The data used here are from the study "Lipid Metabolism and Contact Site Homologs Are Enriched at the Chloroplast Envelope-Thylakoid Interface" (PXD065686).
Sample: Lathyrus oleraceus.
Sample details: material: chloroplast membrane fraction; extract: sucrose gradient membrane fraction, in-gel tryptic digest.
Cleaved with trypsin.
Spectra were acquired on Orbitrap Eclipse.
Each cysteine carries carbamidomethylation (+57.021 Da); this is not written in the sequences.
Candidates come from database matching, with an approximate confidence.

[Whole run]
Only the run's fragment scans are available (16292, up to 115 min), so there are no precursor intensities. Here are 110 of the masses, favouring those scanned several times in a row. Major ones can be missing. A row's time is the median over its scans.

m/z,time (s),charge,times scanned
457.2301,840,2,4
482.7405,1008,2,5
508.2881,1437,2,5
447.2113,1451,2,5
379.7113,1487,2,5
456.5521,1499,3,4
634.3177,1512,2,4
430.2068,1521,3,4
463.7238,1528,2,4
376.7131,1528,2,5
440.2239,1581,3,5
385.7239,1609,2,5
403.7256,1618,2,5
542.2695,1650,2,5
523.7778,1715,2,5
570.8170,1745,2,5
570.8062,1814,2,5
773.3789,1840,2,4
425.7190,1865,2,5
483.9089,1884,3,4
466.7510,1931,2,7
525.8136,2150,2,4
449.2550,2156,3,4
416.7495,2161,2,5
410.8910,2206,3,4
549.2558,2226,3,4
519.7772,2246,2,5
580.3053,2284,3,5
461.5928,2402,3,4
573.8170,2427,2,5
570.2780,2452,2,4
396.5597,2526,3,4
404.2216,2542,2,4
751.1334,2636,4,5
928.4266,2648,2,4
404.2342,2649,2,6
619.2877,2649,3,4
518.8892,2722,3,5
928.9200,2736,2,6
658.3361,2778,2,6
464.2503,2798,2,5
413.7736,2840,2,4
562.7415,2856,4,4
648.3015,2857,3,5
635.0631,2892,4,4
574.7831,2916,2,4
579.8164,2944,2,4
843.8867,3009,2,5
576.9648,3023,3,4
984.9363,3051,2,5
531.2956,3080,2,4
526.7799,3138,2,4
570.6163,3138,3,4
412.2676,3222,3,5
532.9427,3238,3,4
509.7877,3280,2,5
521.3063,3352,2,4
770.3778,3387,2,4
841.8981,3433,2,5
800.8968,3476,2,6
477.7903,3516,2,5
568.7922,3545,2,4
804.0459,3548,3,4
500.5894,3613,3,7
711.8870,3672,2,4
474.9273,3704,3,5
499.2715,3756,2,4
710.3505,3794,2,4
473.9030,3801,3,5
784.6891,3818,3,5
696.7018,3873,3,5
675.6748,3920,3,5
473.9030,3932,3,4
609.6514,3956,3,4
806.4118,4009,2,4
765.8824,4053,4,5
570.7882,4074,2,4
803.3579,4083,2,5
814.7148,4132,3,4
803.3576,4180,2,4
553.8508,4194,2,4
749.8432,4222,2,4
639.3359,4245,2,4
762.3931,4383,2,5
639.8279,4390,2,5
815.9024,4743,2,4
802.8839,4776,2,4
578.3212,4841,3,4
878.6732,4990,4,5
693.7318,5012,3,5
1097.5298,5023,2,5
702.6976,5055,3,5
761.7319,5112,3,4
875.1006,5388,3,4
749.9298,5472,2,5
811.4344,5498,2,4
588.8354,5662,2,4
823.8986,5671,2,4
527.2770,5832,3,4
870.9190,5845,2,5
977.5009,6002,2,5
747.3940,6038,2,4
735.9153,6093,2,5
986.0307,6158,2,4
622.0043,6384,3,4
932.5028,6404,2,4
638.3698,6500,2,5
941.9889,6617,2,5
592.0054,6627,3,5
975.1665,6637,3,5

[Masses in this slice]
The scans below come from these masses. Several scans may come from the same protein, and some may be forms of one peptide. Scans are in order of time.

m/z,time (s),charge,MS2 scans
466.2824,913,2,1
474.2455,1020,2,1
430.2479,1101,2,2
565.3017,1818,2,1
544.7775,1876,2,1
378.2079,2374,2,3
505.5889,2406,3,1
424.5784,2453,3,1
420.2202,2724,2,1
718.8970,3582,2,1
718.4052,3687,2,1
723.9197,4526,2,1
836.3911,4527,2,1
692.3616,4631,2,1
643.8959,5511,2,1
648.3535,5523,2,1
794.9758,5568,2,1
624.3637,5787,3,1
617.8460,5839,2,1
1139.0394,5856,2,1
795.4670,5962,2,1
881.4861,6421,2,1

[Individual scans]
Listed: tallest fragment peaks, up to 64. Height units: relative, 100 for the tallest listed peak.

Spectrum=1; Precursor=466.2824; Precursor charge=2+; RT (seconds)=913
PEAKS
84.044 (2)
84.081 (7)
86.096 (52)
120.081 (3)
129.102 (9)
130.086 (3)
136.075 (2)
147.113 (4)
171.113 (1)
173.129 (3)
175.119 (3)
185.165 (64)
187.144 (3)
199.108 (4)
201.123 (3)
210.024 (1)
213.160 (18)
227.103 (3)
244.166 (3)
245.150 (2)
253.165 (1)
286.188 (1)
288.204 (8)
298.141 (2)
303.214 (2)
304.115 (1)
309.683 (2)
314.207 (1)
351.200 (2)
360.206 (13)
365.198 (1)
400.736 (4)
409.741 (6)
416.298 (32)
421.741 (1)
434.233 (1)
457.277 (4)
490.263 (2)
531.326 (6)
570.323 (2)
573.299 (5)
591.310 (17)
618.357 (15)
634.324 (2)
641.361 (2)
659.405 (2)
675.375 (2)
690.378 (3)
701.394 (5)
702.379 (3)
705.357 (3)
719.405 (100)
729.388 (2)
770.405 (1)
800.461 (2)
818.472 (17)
Assignments:
  84.08 imm. K-NH3
  86.10 imm. L/I
  129.10 y(1)-H2O
  130.09 y(1)-NH3
  147.11 y(1)
  173.13 internal-VT-CO
  185.17 a(2)
  201.12 internal-VT
  213.16 b(2)
  286.19 y(2)-NH3
  303.21 y(2)
  304.12 internal-TSD
  309.68 y(5)(2+)
  314.21 b(3)
  351.20 y(6)-H2O(2+)
  360.21 y(6)(2+)
  400.74 y(7)-H2O(2+)
  409.74 y(7)(2+)
  416.30 y(3)
  457.28 precursor-H2O(2+)
  531.33 y(4)
  618.36 y(5)
  701.39 y(6)-H2O
  702.38 y(6)-NH3
  719.41 y(6)
  800.46 y(7)-H2O
  818.47 y(7)
Candidates:
1. IVTSDLRK | near certain
From: Protoporphyrinogen oxidase (KIW84_035326, A0A9D4Y5T2)

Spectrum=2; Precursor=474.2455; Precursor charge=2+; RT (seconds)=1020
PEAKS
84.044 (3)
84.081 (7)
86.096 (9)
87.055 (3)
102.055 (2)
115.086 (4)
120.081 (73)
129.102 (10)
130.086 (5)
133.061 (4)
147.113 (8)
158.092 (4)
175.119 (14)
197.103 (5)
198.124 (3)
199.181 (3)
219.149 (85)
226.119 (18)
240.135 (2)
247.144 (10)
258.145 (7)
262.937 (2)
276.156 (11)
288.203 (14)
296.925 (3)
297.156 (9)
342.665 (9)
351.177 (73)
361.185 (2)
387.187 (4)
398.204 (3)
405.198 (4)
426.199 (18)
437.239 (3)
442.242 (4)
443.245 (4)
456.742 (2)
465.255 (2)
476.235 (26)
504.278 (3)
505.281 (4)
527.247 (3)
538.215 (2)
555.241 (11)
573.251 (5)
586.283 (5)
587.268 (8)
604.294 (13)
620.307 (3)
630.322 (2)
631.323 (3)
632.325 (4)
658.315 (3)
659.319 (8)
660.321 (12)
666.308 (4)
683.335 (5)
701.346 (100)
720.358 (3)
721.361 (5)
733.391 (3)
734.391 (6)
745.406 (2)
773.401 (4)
Assignments:
  84.04 imm. E-H2O
  84.08 imm. K-NH3
  102.06 imm. E
  120.08 imm. F
  129.10 y(1)-H2O
  130.09 y(1)-NH3
  147.11 y(1)
  198.12 internal-PQ-CO
  219.15 a(2)
  226.12 internal-PQ
  247.14 b(2)
  258.15 y(2)-H2O
  276.16 y(2)
  297.16 internal-PQA
  342.67 y(6)-NH3(2+)
  351.18 y(6)(2+)
  387.19 y(3)-H2O
  405.20 y(3)
  426.20 internal-PQAE
  476.24 y(4)
  555.24 internal-PQAEE
  586.28 y(5)-H2O
  587.27 y(5)-NH3
  604.29 y(5)
  683.34 y(6)-H2O
  701.35 y(6)
Candidates:
1. FVPQAEEK | near certain
From: Photosynthetic NDH subunit of subcomplex B 1 (KIW84_076945, A0A9D4VZ51)

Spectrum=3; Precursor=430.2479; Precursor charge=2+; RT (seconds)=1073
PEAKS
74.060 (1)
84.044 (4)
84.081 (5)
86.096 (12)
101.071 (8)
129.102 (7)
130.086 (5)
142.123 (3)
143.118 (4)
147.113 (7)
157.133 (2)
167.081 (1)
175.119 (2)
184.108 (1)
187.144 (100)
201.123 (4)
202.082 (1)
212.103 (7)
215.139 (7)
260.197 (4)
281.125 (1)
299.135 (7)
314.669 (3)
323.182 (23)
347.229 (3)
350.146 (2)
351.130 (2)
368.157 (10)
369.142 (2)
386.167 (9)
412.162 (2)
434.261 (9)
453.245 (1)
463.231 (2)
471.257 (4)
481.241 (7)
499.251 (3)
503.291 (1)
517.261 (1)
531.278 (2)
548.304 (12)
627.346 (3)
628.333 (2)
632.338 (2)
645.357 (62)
Assignments:
  74.06 a(1)
  84.08 imm. K-NH3
  86.10 imm. L/I
  129.10 y(1)-H2O
  130.09 y(1)-NH3
  147.11 y(1)
  184.11 internal-PN-CO
  187.14 a(2)
  201.12 internal-SI
  202.08 internal-NS
  212.10 internal-PN
  215.14 b(2)
  260.20 y(2)
  281.13 internal-PNS-H2O
  299.14 internal-PNS
  314.67 y(6)-NH3(2+)
  323.18 y(6)(2+)
  347.23 y(3)
  386.17 internal-PNSS
  434.26 y(4)
  499.25 internal-PNSSI
  531.28 y(5)-NH3
  548.30 y(5)
  627.35 y(6)-H2O
  628.33 y(6)-NH3
  645.36 y(6)
Candidates:
1. TLPNSSIK | near certain
From: Uncharacterized protein (KIW84_034204, A0A9D4Y2V5)

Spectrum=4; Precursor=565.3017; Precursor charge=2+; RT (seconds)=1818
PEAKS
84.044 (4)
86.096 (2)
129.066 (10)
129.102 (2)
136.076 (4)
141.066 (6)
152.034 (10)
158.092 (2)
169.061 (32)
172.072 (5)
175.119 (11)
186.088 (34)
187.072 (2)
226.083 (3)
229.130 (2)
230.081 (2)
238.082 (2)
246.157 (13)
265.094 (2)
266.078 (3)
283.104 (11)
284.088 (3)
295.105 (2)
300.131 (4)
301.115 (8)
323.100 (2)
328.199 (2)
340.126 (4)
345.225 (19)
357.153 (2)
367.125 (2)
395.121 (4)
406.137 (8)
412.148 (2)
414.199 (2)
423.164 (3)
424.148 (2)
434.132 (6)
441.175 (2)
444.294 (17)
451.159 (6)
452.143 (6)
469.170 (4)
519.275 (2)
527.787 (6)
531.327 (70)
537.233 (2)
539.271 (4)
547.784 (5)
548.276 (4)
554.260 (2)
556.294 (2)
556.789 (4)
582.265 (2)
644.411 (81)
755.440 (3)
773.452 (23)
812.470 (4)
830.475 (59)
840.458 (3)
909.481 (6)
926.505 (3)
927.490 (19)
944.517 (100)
Assignments:
  84.04 imm. E-H2O
  86.10 imm. L/I
  158.09 a(2)
  169.06 b(2)-NH3
  172.07 internal-NG
  175.12 y(1)
  186.09 b(2)
  187.07 internal-GE
  229.13 y(2)-NH3
  246.16 y(2)
  283.10 b(3)-NH3
  300.13 b(3)
  301.12 internal-NGE
  328.20 y(3)-NH3
  340.13 b(4)-NH3
  345.23 y(3)
  357.15 b(4)
  414.20 internal-NGEL
  444.29 y(4)
  469.17 b(5)-NH3
  527.79 y(10)-H2O(2+)
  531.33 y(5)
  556.29 precursor-H2O(2+)
  556.79 precursor-NH3(2+)
  644.41 y(6)
  755.44 y(7)-H2O
  773.45 y(7)
  812.47 y(8)-H2O
  830.48 y(8)
  926.51 y(9)-H2O
  927.49 y(9)-NH3
  944.52 y(9)
Candidates:
1. GQNGELSVVAR | near certain
From: Uncharacterized protein (KIW84_034204, A0A9D4Y2V5)

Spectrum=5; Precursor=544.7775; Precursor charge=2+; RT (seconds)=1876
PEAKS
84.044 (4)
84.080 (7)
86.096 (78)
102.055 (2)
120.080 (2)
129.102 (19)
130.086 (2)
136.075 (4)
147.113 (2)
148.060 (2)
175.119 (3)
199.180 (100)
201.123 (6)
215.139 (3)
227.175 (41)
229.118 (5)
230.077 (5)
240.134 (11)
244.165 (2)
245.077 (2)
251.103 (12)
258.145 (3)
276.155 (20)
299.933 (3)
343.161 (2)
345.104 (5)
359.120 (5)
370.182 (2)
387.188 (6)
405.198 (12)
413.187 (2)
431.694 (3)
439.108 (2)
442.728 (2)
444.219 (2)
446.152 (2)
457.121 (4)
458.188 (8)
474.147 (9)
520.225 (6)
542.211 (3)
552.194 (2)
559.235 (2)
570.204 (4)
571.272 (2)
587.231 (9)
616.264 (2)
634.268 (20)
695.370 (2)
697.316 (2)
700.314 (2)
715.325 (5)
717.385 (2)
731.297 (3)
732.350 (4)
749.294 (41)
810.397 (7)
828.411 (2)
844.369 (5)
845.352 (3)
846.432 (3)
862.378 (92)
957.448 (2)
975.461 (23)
Assignments:
  84.04 imm. E-H2O
  84.08 imm. K-NH3
  86.10 imm. L/I
  102.06 imm. E
  148.06 y(1)
  199.18 a(2)
  201.12 internal-ID-CO
  227.18 b(2)
  229.12 internal-ID
  230.08 internal-DN
  245.08 internal-DE
  258.15 y(2)-H2O
  276.16 y(2)
  343.16 internal-IDN
  345.10 internal-DND
  359.12 internal-NDE
  387.19 y(3)-H2O
  405.20 y(3)
  431.69 y(7)(2+)
  458.19 internal-IDND
  474.15 internal-DNDE
  520.23 y(4)
  634.27 y(5)
  749.29 y(6)
  844.37 y(7)-H2O
  845.35 y(7)-NH3
  862.38 y(7)
  957.45 y(8)-H2O
  975.46 y(8)
Candidates:
1. ILIDNDEKE | near certain
From: Adenine nucleotide transporter bt1 (KIW84_051024, A0A9D4WKY1)

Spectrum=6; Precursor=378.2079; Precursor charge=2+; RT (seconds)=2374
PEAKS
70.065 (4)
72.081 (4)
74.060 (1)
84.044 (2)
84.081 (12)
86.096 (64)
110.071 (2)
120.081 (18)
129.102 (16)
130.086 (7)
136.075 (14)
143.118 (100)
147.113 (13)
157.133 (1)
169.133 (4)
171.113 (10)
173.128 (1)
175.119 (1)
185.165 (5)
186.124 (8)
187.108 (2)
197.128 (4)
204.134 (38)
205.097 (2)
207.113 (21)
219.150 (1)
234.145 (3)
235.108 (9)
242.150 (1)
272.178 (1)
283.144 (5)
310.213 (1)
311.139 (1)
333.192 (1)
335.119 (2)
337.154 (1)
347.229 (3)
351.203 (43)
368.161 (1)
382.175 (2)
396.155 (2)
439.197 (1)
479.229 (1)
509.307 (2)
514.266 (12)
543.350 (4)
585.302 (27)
Assignments:
  84.08 imm. K-NH3
  86.10 imm. L/I
  120.08 imm. F
  129.10 y(1)-H2O
  130.09 y(1)-NH3
  136.08 imm. Y
  143.12 a(2)
  147.11 y(1)
  171.11 b(2)
  186.12 y(2)-H2O
  187.11 y(2)-NH3
  204.13 y(2)
  205.10 internal-FG
  207.11 internal-AY-CO
  235.11 internal-AY
  242.15 b(3)
  283.14 internal-YF-CO
  311.14 internal-YF
  333.19 y(3)-H2O
  351.20 y(3)
  368.16 internal-YFG
  382.18 internal-AYF
  439.20 internal-AYFG
  514.27 y(4)
  585.30 y(5)
Candidates:
1. GLAYFGK | near certain
From: ATP synthase subunit a, chloroplastic (KIW84_074080, A0A9D4VSS9)

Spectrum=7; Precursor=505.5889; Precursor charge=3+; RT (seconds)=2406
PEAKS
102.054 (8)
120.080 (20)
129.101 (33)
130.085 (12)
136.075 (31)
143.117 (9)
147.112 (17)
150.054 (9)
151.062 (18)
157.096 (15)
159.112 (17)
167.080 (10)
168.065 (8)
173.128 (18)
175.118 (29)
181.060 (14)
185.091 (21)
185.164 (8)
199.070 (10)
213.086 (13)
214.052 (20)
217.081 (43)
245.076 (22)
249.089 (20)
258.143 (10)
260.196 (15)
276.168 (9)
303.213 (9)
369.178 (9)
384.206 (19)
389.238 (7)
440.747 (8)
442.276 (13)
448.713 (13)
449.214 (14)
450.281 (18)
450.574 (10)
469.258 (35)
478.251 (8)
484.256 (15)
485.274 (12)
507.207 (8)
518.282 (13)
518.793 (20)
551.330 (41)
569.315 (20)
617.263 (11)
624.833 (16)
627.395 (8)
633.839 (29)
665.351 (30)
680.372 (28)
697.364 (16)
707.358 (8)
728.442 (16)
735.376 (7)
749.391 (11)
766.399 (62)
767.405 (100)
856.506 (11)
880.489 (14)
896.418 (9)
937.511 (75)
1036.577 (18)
Assignments:
  102.05 imm. E
  120.08 imm. F
  129.10 internal-VG-CO
  157.10 internal-VG
  175.12 y(1)
  185.09 b(2)-CH4SO
  199.07 internal-SE-H2O
  217.08 internal-SE
  249.09 b(2)
  258.14 internal-TVG
  276.17 y(4)(2+)
  303.21 y(2)
  384.21 y(6)(2+)
  440.75 y(7)(2+)
  450.28 y(3)
  469.26 y(8)(2+)
  484.26 precursor-CH4SO(3+)
  518.79 y(9)(2+)
  551.33 y(4)
  569.32 y(10)(2+)
  617.26 b(6)-H2O
  624.83 y(11)-H2O(2+)
  633.84 y(11)(2+)
  680.37 y(5)
  707.36 y(12)(2+)
  749.39 y(6)-H2O
  767.41 y(6)
  880.49 y(7)
  937.51 y(8)
  1036.58 y(9)
Candidates:
1. TM[Oxidation]ETVGLSETFKR | near certain
From: CTPxI (KIW84_031560, A0A9D4XQU6)

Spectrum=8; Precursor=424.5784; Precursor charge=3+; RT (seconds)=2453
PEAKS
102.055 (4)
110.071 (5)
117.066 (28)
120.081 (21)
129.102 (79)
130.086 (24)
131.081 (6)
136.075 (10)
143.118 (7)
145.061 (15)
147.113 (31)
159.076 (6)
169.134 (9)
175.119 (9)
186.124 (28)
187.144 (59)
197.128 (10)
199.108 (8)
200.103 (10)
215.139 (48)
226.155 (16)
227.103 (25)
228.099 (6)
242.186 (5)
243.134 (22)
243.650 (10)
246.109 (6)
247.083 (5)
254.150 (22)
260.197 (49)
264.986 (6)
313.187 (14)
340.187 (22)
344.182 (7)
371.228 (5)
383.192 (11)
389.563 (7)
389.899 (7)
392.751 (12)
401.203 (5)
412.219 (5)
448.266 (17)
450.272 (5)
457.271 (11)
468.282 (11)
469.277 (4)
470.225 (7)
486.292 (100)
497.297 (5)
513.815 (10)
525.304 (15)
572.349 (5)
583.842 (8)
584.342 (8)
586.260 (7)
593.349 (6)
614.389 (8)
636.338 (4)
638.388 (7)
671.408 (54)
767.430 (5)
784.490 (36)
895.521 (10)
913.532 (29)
Assignments:
  102.06 imm. E
  117.07 a(2)
  129.10 y(1)-H2O
  130.09 y(1)-NH3
  131.08 internal-GT-CO
  145.06 b(2)
  147.11 y(1)
  159.08 internal-GT
  186.12 internal-GK
  187.14 internal-TL-CO
  197.13 internal-TL-H2O
  199.11 internal-PE-CO
  215.14 internal-TL
  226.16 internal-KP
  227.10 internal-PE
  228.10 b(3)-H2O
  242.19 y(2)-H2O
  243.13 internal-LE
  243.65 y(4)(2+)
  246.11 b(3)
  260.20 y(2)
  340.19 internal-PEL
  344.18 internal-TLE
  371.23 y(3)-H2O
  392.75 y(7)(2+)
  401.20 internal-GTLE
  412.22 internal-GKPE
  448.27 y(8)-H2O(2+)
  457.27 y(8)(2+)
  468.28 y(4)-H2O
  470.23 b(5)-H2O
  486.29 y(4)
  513.82 y(9)(2+)
  583.84 y(11)-H2O(2+)
  584.34 y(11)-H2O(2+) isotope
  614.39 y(5)
  671.41 y(6)
  784.49 y(7)
  895.52 y(8)-H2O
  913.53 y(8)
Candidates:
1. SGTLELGKPELK | near certain
From: Variant 2 (KIW84_060966, A0A9D4W1M5)

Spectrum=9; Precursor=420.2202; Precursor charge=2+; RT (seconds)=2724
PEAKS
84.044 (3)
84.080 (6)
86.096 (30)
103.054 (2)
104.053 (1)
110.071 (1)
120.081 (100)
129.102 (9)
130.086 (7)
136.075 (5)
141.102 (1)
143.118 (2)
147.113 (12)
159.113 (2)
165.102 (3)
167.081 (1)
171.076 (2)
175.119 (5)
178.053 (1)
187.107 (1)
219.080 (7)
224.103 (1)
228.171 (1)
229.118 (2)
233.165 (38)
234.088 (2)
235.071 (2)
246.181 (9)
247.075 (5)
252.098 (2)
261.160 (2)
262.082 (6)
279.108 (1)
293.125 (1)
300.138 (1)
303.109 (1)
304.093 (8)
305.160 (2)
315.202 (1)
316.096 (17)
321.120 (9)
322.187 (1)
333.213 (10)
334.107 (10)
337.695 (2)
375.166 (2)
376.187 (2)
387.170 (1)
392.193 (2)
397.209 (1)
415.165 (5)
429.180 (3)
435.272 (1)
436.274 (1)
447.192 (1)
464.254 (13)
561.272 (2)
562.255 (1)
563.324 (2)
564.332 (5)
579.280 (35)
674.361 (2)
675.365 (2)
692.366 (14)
Assignments:
  84.08 imm. K-NH3
  86.10 imm. L/I
  104.05 imm. M
  120.08 imm. F
  129.10 y(1)-H2O
  130.09 y(1)-NH3
  147.11 y(1)
  159.11 internal-SV-CO
  187.11 internal-SV
  219.08 internal-MS
  228.17 y(2)-H2O
  229.12 internal-ID
  233.17 a(2)
  246.18 y(2)
  247.08 internal-DM
  261.16 b(2)
  315.20 y(3)-H2O
  316.10 internal-DMS-H2O
  333.21 y(3)
  334.11 internal-DMS
  376.19 b(3)
  447.19 internal-IDMS
  464.25 y(4)
  561.27 y(5)-H2O
  562.26 y(5)-NH3
  579.28 y(5)
  692.37 y(6)
Candidates:
1. FIDMSVK | near certain
From: ATP synthase delta chain, chloroplastic (ATPD, Q02758)

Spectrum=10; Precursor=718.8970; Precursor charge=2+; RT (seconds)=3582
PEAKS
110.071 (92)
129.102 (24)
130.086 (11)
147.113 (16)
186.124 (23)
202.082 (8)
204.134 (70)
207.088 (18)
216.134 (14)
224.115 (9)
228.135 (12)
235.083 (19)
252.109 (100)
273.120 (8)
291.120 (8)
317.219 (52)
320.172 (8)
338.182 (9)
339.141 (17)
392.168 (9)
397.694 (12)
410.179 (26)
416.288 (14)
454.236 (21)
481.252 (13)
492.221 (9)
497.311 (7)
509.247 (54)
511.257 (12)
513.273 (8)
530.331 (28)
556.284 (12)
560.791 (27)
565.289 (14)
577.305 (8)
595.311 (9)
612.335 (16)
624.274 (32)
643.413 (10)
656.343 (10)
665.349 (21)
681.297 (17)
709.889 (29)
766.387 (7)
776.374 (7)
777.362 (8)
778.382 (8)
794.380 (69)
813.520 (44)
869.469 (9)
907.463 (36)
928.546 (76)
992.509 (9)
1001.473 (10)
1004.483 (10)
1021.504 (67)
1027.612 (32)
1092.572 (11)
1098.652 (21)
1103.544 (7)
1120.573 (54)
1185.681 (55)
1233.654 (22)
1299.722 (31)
Assignments:
  110.07 imm. H
  129.10 y(1)-H2O
  130.09 y(1)-NH3
  147.11 y(1)
  186.12 y(2)-H2O
  202.08 internal-NS
  204.13 y(2)
  224.12 a(2)
  228.14 internal-IN
  235.08 b(2)-NH3
  252.11 b(2)
  273.12 internal-NSA
  317.22 y(3)
  339.14 b(3)
  392.17 b(4)-H2O
  397.69 b(8)(2+)
  410.18 b(4)
  416.29 y(4)
  454.24 b(9)(2+)
  481.25 a(5)
  492.22 b(5)-NH3
  509.25 b(5)
  511.26 b(10)(2+)
  530.33 y(5)
  560.79 b(11)(2+)
  624.27 b(6)
  643.41 y(6)
  681.30 b(7)
  709.89 precursor-H2O(2+)
  766.39 a(8)
  776.37 b(8)-H2O
  794.38 b(8)
  813.52 y(8)
  907.46 b(9)
  928.55 y(9)
  1004.48 b(10)-NH3
  1021.50 b(10)
  1027.61 y(10)
  1098.65 y(11)
  1103.54 b(11)-NH3
  1120.57 b(11)
  1185.68 y(12)
  1233.65 b(12)
  1299.72 y(13)
Candidates:
1. HNSAVN[Deamidated]GLINVIGK | near certain
From: Short-chain dehydrogenase TIC 32, chloroplastic (TIC32, Q6RVV4)

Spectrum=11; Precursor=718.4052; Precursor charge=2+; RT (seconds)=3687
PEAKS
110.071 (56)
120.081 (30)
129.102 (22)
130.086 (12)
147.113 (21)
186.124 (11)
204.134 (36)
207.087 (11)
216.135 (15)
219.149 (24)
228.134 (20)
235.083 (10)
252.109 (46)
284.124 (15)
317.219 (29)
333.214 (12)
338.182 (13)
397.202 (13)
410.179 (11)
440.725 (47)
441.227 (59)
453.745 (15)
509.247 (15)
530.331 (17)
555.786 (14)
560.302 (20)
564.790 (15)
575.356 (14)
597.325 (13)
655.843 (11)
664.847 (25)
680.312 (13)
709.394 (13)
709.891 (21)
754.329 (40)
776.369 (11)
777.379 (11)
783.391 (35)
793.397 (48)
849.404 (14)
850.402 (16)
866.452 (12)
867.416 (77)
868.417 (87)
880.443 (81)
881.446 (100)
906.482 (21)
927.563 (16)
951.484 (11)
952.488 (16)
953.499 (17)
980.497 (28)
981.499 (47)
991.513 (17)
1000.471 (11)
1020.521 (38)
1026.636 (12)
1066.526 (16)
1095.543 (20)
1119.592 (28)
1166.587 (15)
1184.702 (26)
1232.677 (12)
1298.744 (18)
Relative to scan 10, the neutral mass is about 0.98 Da lighter. The peaks in common include scan 10's b(2), b(4), b(5), y(1), y(2), y(3) and y(5). Moved by the same mass, divided by the ion's charge: scan 10's b(7) to 680.31, b(8) to 793.40, b(8)(2+) to 397.20, b(9) to 906.48, b(9)(2+) to 453.75.
Assignments:
  110.07 imm. H
  129.10 y(1)-H2O
  130.09 y(1)-NH3
  147.11 y(1)
  186.12 y(2)-H2O
  204.13 y(2)
  235.08 b(2)-NH3
  252.11 b(2)
  317.22 y(3)
  397.20 b(8)(2+)
  410.18 b(4)
  453.75 b(9)(2+)
  509.25 b(5)
  530.33 y(5)
  560.30 b(11)(2+)
  680.31 b(7)
  709.39 precursor-H2O(2+)
  709.89 precursor-NH3(2+)
  776.37 b(8)-NH3
  793.40 b(8)
  906.48 b(9)
  927.56 y(9)
  1020.52 b(10)
  1026.64 y(10)
  1119.59 b(11)
  1184.70 y(12)
  1232.68 b(12)
  1298.74 y(13)
Candidates:
1. HNSAVNGLINVIGK | near certain
From: Short-chain dehydrogenase TIC 32, chloroplastic (TIC32, Q6RVV4)

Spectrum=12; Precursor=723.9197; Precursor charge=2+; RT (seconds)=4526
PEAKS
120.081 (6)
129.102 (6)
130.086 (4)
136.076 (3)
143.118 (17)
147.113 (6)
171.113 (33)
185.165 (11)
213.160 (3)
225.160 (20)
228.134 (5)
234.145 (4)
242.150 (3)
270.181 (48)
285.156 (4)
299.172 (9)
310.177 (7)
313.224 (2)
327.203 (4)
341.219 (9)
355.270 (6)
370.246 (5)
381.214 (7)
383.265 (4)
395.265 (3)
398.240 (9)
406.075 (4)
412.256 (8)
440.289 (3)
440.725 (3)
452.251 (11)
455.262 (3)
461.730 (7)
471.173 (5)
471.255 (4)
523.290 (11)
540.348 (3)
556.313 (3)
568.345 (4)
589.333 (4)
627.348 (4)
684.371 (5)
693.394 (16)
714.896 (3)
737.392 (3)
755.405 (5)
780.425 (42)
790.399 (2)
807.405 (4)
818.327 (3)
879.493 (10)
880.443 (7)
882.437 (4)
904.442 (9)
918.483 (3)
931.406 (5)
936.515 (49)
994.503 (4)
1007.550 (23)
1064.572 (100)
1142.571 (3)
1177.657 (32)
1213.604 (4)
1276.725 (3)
Assignments:
  129.10 y(1)-H2O
  130.09 y(1)-NH3
  136.08 imm. Y
  143.12 a(2)
  147.11 y(1)
  171.11 b(2)
  185.17 internal-VI-CO
  213.16 internal-VI
  228.13 internal-AGV
  242.15 internal-IGA
  270.18 b(3)
  285.16 internal-GAGV
  299.17 internal-IGAG
  310.18 y(2)
  327.20 internal-LAAA
  341.22 internal-AVIG
  355.27 a(4)
  381.21 y(3)
  383.27 b(4)
  440.29 b(5)
  452.25 y(4)
  523.29 y(5)
  540.35 a(7)
  568.35 b(7)
  589.33 y(13)(2+)
  693.39 y(7)
  780.43 y(8)
  879.49 y(9)
  936.52 y(10)
  1007.55 y(11)
  1064.57 y(12)
  1177.66 y(13)
  1276.73 y(14)
Candidates:
1. VAVIGAGVSGLAAAYK | near certain
From: Protoporphyrinogen oxidase (KIW84_035326, A0A9D4Y5T2)

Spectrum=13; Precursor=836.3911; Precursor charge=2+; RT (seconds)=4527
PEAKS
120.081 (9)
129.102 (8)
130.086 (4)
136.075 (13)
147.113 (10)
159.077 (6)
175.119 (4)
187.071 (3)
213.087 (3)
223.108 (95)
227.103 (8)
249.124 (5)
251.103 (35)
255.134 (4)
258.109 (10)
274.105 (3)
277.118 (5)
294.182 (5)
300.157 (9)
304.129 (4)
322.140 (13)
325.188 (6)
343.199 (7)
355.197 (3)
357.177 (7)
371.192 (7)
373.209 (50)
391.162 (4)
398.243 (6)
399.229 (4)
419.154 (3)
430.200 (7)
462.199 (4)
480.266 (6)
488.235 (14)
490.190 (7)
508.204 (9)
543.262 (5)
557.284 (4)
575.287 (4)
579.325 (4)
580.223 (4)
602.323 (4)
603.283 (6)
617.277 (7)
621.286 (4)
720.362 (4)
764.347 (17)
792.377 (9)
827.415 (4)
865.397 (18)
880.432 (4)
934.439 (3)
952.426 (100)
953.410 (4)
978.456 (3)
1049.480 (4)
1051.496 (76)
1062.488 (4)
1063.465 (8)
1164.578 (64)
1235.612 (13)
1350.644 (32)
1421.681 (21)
Assignments: -
Candidates: unidentified

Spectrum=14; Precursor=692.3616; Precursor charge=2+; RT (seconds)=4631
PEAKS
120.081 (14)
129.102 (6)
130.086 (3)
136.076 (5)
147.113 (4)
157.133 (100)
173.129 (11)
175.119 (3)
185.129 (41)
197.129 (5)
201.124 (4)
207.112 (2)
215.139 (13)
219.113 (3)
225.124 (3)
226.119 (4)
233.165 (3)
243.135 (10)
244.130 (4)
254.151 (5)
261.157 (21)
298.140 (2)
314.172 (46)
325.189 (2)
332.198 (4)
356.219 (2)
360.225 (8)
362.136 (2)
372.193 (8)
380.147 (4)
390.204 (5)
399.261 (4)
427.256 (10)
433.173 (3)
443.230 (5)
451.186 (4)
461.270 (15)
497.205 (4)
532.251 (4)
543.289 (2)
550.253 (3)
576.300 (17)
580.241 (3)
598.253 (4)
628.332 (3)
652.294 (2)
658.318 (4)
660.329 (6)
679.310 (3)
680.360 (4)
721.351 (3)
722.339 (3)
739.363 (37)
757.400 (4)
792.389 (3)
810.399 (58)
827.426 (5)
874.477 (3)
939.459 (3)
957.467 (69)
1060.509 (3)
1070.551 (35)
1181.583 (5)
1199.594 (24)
Assignments:
  120.08 imm. F
  129.10 y(1)-H2O
  130.09 y(1)-NH3
  136.08 imm. Y
  147.11 y(1)
  157.13 a(2)
  173.13 internal-TV-CO
  185.13 b(2)
  201.12 internal-TV
  215.14 internal-IE-CO
  219.11 internal-FA
  225.12 internal-IE-H2O
  243.14 internal-IE
  244.13 y(2)-NH3
  261.16 y(2)
  314.17 b(3)
  332.20 internal-LFA
  356.22 internal-IEL
  360.23 y(3)
  362.14 internal-YDT-H2O
  372.19 internal-ELF-H2O
  380.15 internal-YDT
  390.20 internal-ELF
  399.26 a(4)
  427.26 b(4)
  451.19 internal-AYDT
  461.27 y(4)
  497.21 internal-FAYD
  576.30 y(5)
  721.35 y(6)-H2O
  722.34 y(6)-NH3
  739.36 y(6)
  792.39 y(7)-H2O
  810.40 y(7)
  939.46 y(8)-H2O
  957.47 y(8)
  1070.55 y(9)
  1181.58 y(10)-H2O
  1199.59 y(10)
Candidates:
1. AIELFAYDTVNK | near certain
From: Adenine nucleotide transporter bt1 (KIW84_051024, A0A9D4WKY1)

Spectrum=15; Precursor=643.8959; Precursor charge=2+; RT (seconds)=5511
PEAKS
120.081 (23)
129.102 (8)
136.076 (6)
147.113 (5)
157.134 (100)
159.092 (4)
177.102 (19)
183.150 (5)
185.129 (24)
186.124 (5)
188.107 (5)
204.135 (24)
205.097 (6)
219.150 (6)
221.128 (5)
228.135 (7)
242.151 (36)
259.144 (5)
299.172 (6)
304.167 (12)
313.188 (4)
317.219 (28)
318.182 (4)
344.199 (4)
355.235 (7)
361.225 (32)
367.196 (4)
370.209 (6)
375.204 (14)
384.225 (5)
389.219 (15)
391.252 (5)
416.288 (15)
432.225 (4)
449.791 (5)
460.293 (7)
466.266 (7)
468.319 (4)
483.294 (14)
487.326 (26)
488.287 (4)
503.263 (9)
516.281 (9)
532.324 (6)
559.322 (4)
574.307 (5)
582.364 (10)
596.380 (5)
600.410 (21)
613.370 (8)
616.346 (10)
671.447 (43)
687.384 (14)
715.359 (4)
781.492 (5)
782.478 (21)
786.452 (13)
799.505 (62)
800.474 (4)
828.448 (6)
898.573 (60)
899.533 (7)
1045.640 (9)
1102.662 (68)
Assignments:
  120.08 imm. F
  129.10 y(1)-H2O
  147.11 y(1)
  157.13 a(2)
  177.10 internal-GF-CO
  185.13 b(2)
  186.12 y(2)-H2O
  204.14 y(2)
  205.10 internal-GF
  228.14 internal-VQ
  242.15 b(3)
  299.17 internal-VQA
  304.17 internal-GFV
  313.19 internal-QAI
  317.22 y(3)
  318.18 internal-IGF
  355.24 internal-AIAV
  361.23 a(4)
  375.20 internal-FVQ
  384.23 internal-QAIA
  389.22 b(4)
  416.29 y(4)
  432.23 internal-GFVQ
  449.79 y(9)(2+)
  460.29 a(5)
  487.33 y(5)
  488.29 b(5)
  600.41 y(6)
  616.35 b(6)
  671.45 y(7)
  687.38 b(7)
  782.48 y(8)-NH3
  799.51 y(8)
  800.47 b(8)
  898.57 y(9)
  1045.64 y(10)
  1102.66 y(11)
Candidates:
1. AIGFVQAIAVIGK | near certain
From: Uncharacterized protein (KIW84_034204, A0A9D4Y2V5)

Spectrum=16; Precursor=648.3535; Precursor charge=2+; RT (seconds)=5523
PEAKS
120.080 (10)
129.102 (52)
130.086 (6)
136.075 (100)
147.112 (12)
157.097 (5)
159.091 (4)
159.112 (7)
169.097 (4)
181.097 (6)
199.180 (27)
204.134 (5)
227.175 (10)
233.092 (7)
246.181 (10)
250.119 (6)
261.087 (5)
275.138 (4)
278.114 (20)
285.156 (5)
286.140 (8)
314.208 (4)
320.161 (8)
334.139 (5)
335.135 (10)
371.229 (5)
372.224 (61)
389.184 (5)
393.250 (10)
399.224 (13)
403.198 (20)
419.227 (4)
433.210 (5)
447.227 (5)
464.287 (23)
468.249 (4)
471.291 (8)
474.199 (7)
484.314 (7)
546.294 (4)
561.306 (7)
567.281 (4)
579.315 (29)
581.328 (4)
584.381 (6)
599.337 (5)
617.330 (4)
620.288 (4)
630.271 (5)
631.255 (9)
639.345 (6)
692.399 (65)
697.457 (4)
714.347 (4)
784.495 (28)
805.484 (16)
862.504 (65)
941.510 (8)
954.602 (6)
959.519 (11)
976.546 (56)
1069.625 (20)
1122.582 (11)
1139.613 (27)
Assignments:
  120.08 imm. F
  129.10 a(2)
  130.09 y(1)-NH3
  136.08 imm. Y
  147.11 y(1)
  157.10 b(2)
  246.18 y(2)
  250.12 internal-YN-CO
  278.11 internal-YN
  285.16 internal-NGL
  320.16 b(3)
  334.14 internal-DAF
  335.14 internal-YNG
  393.25 y(3)
  433.21 internal-DAFV
  447.23 internal-LDAF
  464.29 y(4)
  474.20 b(5)-NH3
  561.31 y(5)-H2O
  579.32 y(5)
  639.35 precursor-H2O(2+)
  692.40 y(6)
  805.48 y(7)
  862.50 y(8)
  959.52 y(9)-NH3
  976.55 y(9)
  1122.58 y(10)-NH3
  1139.61 y(10)
Candidates:
1. GVYNGLLDAFVK | near certain
From: Adenine nucleotide transporter bt1 (KIW84_051024, A0A9D4WKY1)
Likely also present: ILDGISLLVPAGK (2+), giving y(2) 204.13, b(2) 227.18, y(4) 372.22, b(4) 399.22, y(5) 471.29, y(6) 584.38, b(6) 599.34, y(7) 697.46, y(8) 784.50, y(10) 954.60, y(11) 1069.63

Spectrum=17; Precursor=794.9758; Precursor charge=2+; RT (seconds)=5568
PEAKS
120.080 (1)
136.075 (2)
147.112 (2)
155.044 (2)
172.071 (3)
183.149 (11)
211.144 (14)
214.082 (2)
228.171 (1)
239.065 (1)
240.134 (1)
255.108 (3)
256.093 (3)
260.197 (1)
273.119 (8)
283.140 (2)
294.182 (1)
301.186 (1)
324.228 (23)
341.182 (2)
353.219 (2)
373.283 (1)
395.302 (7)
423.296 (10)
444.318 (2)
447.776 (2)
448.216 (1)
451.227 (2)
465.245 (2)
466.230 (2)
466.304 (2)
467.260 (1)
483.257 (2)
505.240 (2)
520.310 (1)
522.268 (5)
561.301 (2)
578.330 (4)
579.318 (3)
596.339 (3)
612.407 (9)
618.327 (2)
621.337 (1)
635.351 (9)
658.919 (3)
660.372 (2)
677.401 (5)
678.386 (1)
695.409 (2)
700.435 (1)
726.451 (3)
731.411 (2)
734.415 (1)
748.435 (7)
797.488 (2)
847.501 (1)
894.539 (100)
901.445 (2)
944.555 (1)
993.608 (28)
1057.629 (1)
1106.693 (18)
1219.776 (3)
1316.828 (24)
Assignments:
  147.11 y(1)
  155.04 b(2)-NH3
  172.07 b(2)
  183.15 internal-PL-CO
  211.14 internal-PL
  240.13 internal-PAA
  255.11 b(3)-H2O
  256.09 b(3)-NH3
  260.20 y(2)
  273.12 b(3)
  283.14 internal-PAN
  324.23 internal-PLL
  353.22 internal-PAAL
  373.28 y(3)
  423.30 internal-PLLV
  444.32 y(4)
  447.78 y(9)(2+)
  451.23 internal-PANPA
  465.25 b(5)-H2O
  466.23 b(5)-NH3
  466.30 internal-PAALL
  483.26 b(5)
  522.27 internal-PANPAA
  578.33 b(6)-H2O
  579.32 b(6)-NH3
  596.34 b(6)
  612.41 y(6)
  658.92 y(13)(2+)
  677.40 b(7)-H2O
  678.39 b(7)-NH3
  695.41 b(7)
  700.44 y(14)-H2O(2+)
  726.45 y(7)
  797.49 y(8)
  894.54 y(9)
  993.61 y(10)
  1106.69 y(11)
  1219.78 y(12)
  1316.83 y(13)
Candidates:
1. NGTPLLVPANPAALLK | near certain
From: Protoporphyrinogen oxidase (KIW84_035326, A0A9D4Y5T2)

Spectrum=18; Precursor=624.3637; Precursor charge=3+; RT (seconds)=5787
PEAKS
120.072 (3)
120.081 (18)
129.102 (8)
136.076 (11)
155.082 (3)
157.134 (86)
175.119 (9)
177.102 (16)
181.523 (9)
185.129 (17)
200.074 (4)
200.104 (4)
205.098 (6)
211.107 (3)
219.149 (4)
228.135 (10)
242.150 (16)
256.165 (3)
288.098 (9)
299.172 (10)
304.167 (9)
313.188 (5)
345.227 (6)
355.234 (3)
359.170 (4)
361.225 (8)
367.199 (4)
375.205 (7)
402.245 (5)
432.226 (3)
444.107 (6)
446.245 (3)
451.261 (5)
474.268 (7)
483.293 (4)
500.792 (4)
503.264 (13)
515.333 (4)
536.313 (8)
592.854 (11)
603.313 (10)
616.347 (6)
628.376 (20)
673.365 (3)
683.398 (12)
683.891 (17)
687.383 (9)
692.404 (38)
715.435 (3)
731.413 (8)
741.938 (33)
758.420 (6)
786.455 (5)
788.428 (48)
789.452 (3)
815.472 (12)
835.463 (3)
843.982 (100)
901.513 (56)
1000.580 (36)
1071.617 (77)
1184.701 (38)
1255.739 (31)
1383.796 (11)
Against scan 15, this peptide measures about 584.29 Da heavier. Recurring here: that scan's b(2), b(3), b(6) and b(7). Shifted by that mass: that scan's y(1) to 731.41 (y(6) here), y(2) to 788.43 (y(7) here), y(3) to 901.51 (y(8) here), y(4) to 1000.58 (y(9) here), y(5) to 1071.62 (y(10) here).
Assignments:
  120.08 imm. F
  157.13 a(2)
  175.12 y(1)
  177.10 internal-GF-CO
  185.13 b(2)
  200.10 internal-QA
  205.10 internal-GF
  228.14 internal-VQ
  242.15 b(3)
  256.17 internal-AIA
  299.17 internal-VQA
  304.17 internal-GFV
  313.19 internal-QAI
  345.23 y(3)
  355.23 internal-AIAV
  375.21 internal-FVQ
  432.23 internal-GFVQ
  451.26 y(8)(2+)
  474.27 y(4)
  500.79 y(9)(2+)
  536.31 y(10)(2+)
  592.85 y(11)(2+)
  603.31 y(5)
  616.35 b(6)
  628.38 y(12)(2+)
  683.40 y(13)-H2O(2+)
  683.89 y(13)-NH3(2+)
  687.38 b(7)
  692.40 y(13)(2+)
  731.41 y(6)
  741.94 y(14)(2+)
  788.43 y(7)
  815.47 y(15)(2+)
  835.46 y(16)-NH3(2+)
  843.98 y(16)(2+)
  901.51 y(8)
  1000.58 y(9)
  1071.62 y(10)
  1184.70 y(11)
  1255.74 y(12)
  1383.80 y(13)
Candidates:
1. AIGFVQAIAVIGKEEGIR | near certain
From: Uncharacterized protein (KIW84_034204, A0A9D4Y2V5)

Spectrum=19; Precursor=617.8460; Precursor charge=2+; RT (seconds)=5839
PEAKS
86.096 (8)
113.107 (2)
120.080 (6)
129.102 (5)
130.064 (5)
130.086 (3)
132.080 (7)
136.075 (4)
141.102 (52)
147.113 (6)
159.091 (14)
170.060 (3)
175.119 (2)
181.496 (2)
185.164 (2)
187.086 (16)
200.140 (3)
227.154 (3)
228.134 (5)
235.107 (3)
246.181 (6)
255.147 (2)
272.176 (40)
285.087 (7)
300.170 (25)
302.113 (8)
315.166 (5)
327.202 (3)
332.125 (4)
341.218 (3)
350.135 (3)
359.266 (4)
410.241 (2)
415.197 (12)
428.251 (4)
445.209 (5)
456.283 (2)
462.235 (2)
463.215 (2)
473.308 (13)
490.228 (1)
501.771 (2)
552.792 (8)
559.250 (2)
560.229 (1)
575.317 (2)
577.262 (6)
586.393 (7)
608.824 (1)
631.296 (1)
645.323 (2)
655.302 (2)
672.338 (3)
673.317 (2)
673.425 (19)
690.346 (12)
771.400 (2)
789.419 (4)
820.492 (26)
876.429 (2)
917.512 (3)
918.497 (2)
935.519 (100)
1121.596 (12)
Assignments:
  86.10 imm. L/I
  120.08 imm. F
  129.10 y(1)-H2O
  130.09 y(1)-NH3
  147.11 y(1)
  159.09 imm. W
  200.14 internal-IN-CO
  228.13 internal-IN
  235.11 internal-FS
  246.18 y(2)
  272.18 a(2)
  300.17 b(2)
  302.11 internal-WD
  315.17 internal-SIN
  327.20 internal-NLV
  332.13 internal-DFS-H2O
  341.22 internal-INL
  350.14 internal-DFS
  359.27 y(3)
  415.20 b(3)
  428.25 internal-SINL
  456.28 y(4)-NH3
  462.24 internal-FSIN
  463.22 internal-DFSI
  473.31 y(4)
  552.79 y(9)-NH3(2+)
  586.39 y(5)
  673.43 y(6)
  820.49 y(7)
  876.43 b(7)
  917.51 y(8)-H2O
  918.50 y(8)-NH3
  935.52 y(8)
  1121.60 y(9)
Candidates:
1. LWDFSINLVK | near certain
From: Short-chain dehydrogenase TIC 32, chloroplastic (TIC32, Q6RVV4)

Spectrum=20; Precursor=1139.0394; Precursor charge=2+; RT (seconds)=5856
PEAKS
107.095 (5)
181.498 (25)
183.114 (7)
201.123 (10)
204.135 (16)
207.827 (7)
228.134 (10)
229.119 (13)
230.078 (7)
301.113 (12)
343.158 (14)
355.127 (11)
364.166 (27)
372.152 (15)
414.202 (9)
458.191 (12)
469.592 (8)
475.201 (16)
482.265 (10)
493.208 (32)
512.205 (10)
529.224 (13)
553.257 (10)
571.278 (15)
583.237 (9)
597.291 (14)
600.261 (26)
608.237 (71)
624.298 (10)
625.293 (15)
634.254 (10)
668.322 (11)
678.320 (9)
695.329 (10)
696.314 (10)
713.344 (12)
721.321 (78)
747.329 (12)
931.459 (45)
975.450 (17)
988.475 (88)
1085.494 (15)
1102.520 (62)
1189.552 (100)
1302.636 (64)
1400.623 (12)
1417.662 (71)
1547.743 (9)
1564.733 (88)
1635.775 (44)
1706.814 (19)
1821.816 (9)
Assignments:
  201.12 a(2)
  204.14 y(2)
  228.13 internal-LN
  229.12 b(2)
  230.08 internal-ND
  301.11 internal-NDA
  364.17 y(3)
  372.15 internal-NDAA
  414.20 internal-LNDA
  458.19 internal-DLND
  475.20 y(4)-H2O
  493.21 y(4)
  553.26 b(5)-H2O
  571.28 b(5)
  608.24 y(5)
  624.30 b(6)-H2O
  625.29 b(6)-NH3
  695.33 b(7)-H2O
  696.31 b(7)-NH3
  713.34 b(7)
  721.32 y(6)
  931.46 y(8)
  975.45 b(9)
  988.48 y(9)
  1085.49 y(10)-NH3
  1102.52 y(10)
  1189.55 y(11)
  1302.64 y(12)
  1400.62 y(13)-NH3
  1417.66 y(13)
  1564.73 y(14)
  1635.78 y(15)
  1706.81 y(16)
  1821.82 y(17)
Candidates:
1. LDLNDAAFDLSNGPILDECGK | near certain
From: LOW protein: ammonium transporter 1-like protein (KIW84_063833, A0A9D4WAY2)

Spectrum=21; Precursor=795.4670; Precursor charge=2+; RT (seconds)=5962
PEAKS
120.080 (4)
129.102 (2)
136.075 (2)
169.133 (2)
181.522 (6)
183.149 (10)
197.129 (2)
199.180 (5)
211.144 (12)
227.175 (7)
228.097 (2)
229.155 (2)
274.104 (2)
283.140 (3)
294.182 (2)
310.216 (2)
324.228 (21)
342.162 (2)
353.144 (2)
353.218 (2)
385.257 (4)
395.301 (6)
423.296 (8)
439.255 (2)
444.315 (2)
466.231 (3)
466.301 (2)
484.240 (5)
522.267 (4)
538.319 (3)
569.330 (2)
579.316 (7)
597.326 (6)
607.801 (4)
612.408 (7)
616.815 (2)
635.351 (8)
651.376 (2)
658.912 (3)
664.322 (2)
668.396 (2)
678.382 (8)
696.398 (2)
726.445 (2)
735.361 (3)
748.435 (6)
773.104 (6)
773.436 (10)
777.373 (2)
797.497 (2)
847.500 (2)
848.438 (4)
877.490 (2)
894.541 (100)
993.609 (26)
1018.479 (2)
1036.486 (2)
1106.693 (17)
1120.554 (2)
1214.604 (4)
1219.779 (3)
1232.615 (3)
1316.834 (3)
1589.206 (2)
Compared with scan 17, the neutral mass is about 0.98 Da heavier. The peaks in common include that scan's y(7), y(8), y(9), y(10), y(11), y(12), y(13) and y(13)(2+). Shifted by that mass: scan 17's b(3) to 274.10, b(5) to 484.24, b(6) to 597.33, b(7) to 696.40.
Assignments:
  129.10 y(1)-H2O
  169.13 internal-VP-CO
  183.15 internal-PL-CO
  197.13 internal-VP
  199.18 internal-LL-CO
  211.14 internal-PL
  227.18 internal-LL
  274.10 b(3)
  283.14 internal-PAN
  324.23 internal-PLL
  353.14 b(4)-H2O
  353.22 internal-PAAL
  423.30 internal-PLLV
  439.26 y(9)-NH3(2+)
  444.32 y(4)
  466.23 b(5)-H2O
  466.30 internal-PAALL
  484.24 b(5)
  522.27 internal-PANPAA
  569.33 a(6)
  579.32 b(6)-H2O
  597.33 b(6)
  612.41 y(6)
  658.91 y(13)(2+)
  668.40 a(7)
  678.38 b(7)-H2O
  696.40 b(7)
  726.45 y(7)
  797.50 y(8)
  894.54 y(9)
  993.61 y(10)
  1106.69 y(11)
  1219.78 y(12)
  1316.83 y(13)
Candidates:
1. N[Deamidated]GTPLLVPANPAALLK | near certain
From: Protoporphyrinogen oxidase (KIW84_035326, A0A9D4Y5T2)

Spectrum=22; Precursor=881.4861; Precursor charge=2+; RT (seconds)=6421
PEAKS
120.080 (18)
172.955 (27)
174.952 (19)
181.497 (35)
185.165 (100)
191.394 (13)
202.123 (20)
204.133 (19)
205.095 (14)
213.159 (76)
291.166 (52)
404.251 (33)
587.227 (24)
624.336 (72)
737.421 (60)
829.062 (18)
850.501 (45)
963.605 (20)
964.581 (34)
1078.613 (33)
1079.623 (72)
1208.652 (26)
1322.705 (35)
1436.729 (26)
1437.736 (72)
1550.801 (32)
Assignments:
  185.17 a(2)
  204.13 y(2)
  213.16 b(2)
  291.17 y(3)
  404.25 y(4)
  624.34 y(6)
  737.42 y(7)
  850.50 y(8)
  1078.61 y(10)
  1436.73 y(13)
Candidates:
1. VLLDNEDLILGYISGK | near certain
From: Translation initiation factor IF-1, chloroplastic (KIW84_030142, A0A9D4XNT4)

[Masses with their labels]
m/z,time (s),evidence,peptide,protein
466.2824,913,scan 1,IVTSDLRK,Protoporphyrinogen oxidase (A0A9D4Y5T2)
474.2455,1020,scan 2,FVPQAEEK,Photosynthetic NDH subunit of subcomplex B 1 (A0A9D4VZ51)
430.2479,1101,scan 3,TLPNSSIK,Uncharacterized protein (A0A9D4Y2V5)
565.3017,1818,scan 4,GQNGELSVVAR,Uncharacterized protein (A0A9D4Y2V5)
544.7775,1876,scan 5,ILIDNDEKE,Adenine nucleotide transporter bt1 (A0A9D4WKY1)
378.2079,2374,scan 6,GLAYFGK,"ATP synthase subunit a, chloroplastic (A0A9D4VSS9)"
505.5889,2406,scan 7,TM[Oxidation]ETVGLSETFKR,CTPxI (A0A9D4XQU6)
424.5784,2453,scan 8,SGTLELGKPELK,Variant 2 (A0A9D4W1M5)
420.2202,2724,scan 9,FIDMSVK,ATPD
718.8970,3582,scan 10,HNSAVN[Deamidated]GLINVIGK,TIC32
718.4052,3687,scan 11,HNSAVNGLINVIGK,TIC32
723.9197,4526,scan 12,VAVIGAGVSGLAAAYK,Protoporphyrinogen oxidase (A0A9D4Y5T2)
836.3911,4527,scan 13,unassigned,-
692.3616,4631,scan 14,AIELFAYDTVNK,Adenine nucleotide transporter bt1 (A0A9D4WKY1)
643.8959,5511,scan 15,AIGFVQAIAVIGK,Uncharacterized protein (A0A9D4Y2V5)
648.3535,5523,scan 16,GVYNGLLDAFVK,Adenine nucleotide transporter bt1 (A0A9D4WKY1)
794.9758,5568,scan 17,NGTPLLVPANPAALLK,Protoporphyrinogen oxidase (A0A9D4Y5T2)
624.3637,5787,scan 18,AIGFVQAIAVIGKEEGIR,Uncharacterized protein (A0A9D4Y2V5)
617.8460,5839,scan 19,LWDFSINLVK,TIC32
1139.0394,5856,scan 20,LDLNDAAFDLSNGPILDECGK,LOW protein: ammonium transporter 1-like protein (A0A9D4WAY2)
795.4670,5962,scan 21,N[Deamidated]GTPLLVPANPAALLK,Protoporphyrinogen oxidase (A0A9D4Y5T2)
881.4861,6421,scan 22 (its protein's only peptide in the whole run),VLLDNEDLILGYISGK,"Translation initiation factor IF-1, chloroplastic (A0A9D4XNT4) (rests on one peptide)"

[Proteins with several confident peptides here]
- Scans 1, 12, 17 and 21: 3 peptides of Protoporphyrinogen oxidase (KIW84_035326, A0A9D4Y5T2). These scans cover residues 18-33, 105-120 and 412-419 of its 502 residues.
- Scans 3, 4, 15 and 18: 4 peptides of Uncharacterized protein (KIW84_034204, A0A9D4Y2V5). These scans cover residues 151-168, 201-211 and 363-370 of its 406 residues.
- Scans 5, 14 and 16: 3 peptides of Adenine nucleotide transporter bt1 (KIW84_051024, A0A9D4WKY1). These scans cover residues 182-193, 240-251 and 387-395 of its 395 residues.
- Scans 10, 11 and 19: 2 peptides of Short-chain dehydrogenase TIC 32, chloroplastic (TIC32, Q6RVV4). These scans cover residues 241-254 and 305-314 of its 316 residues.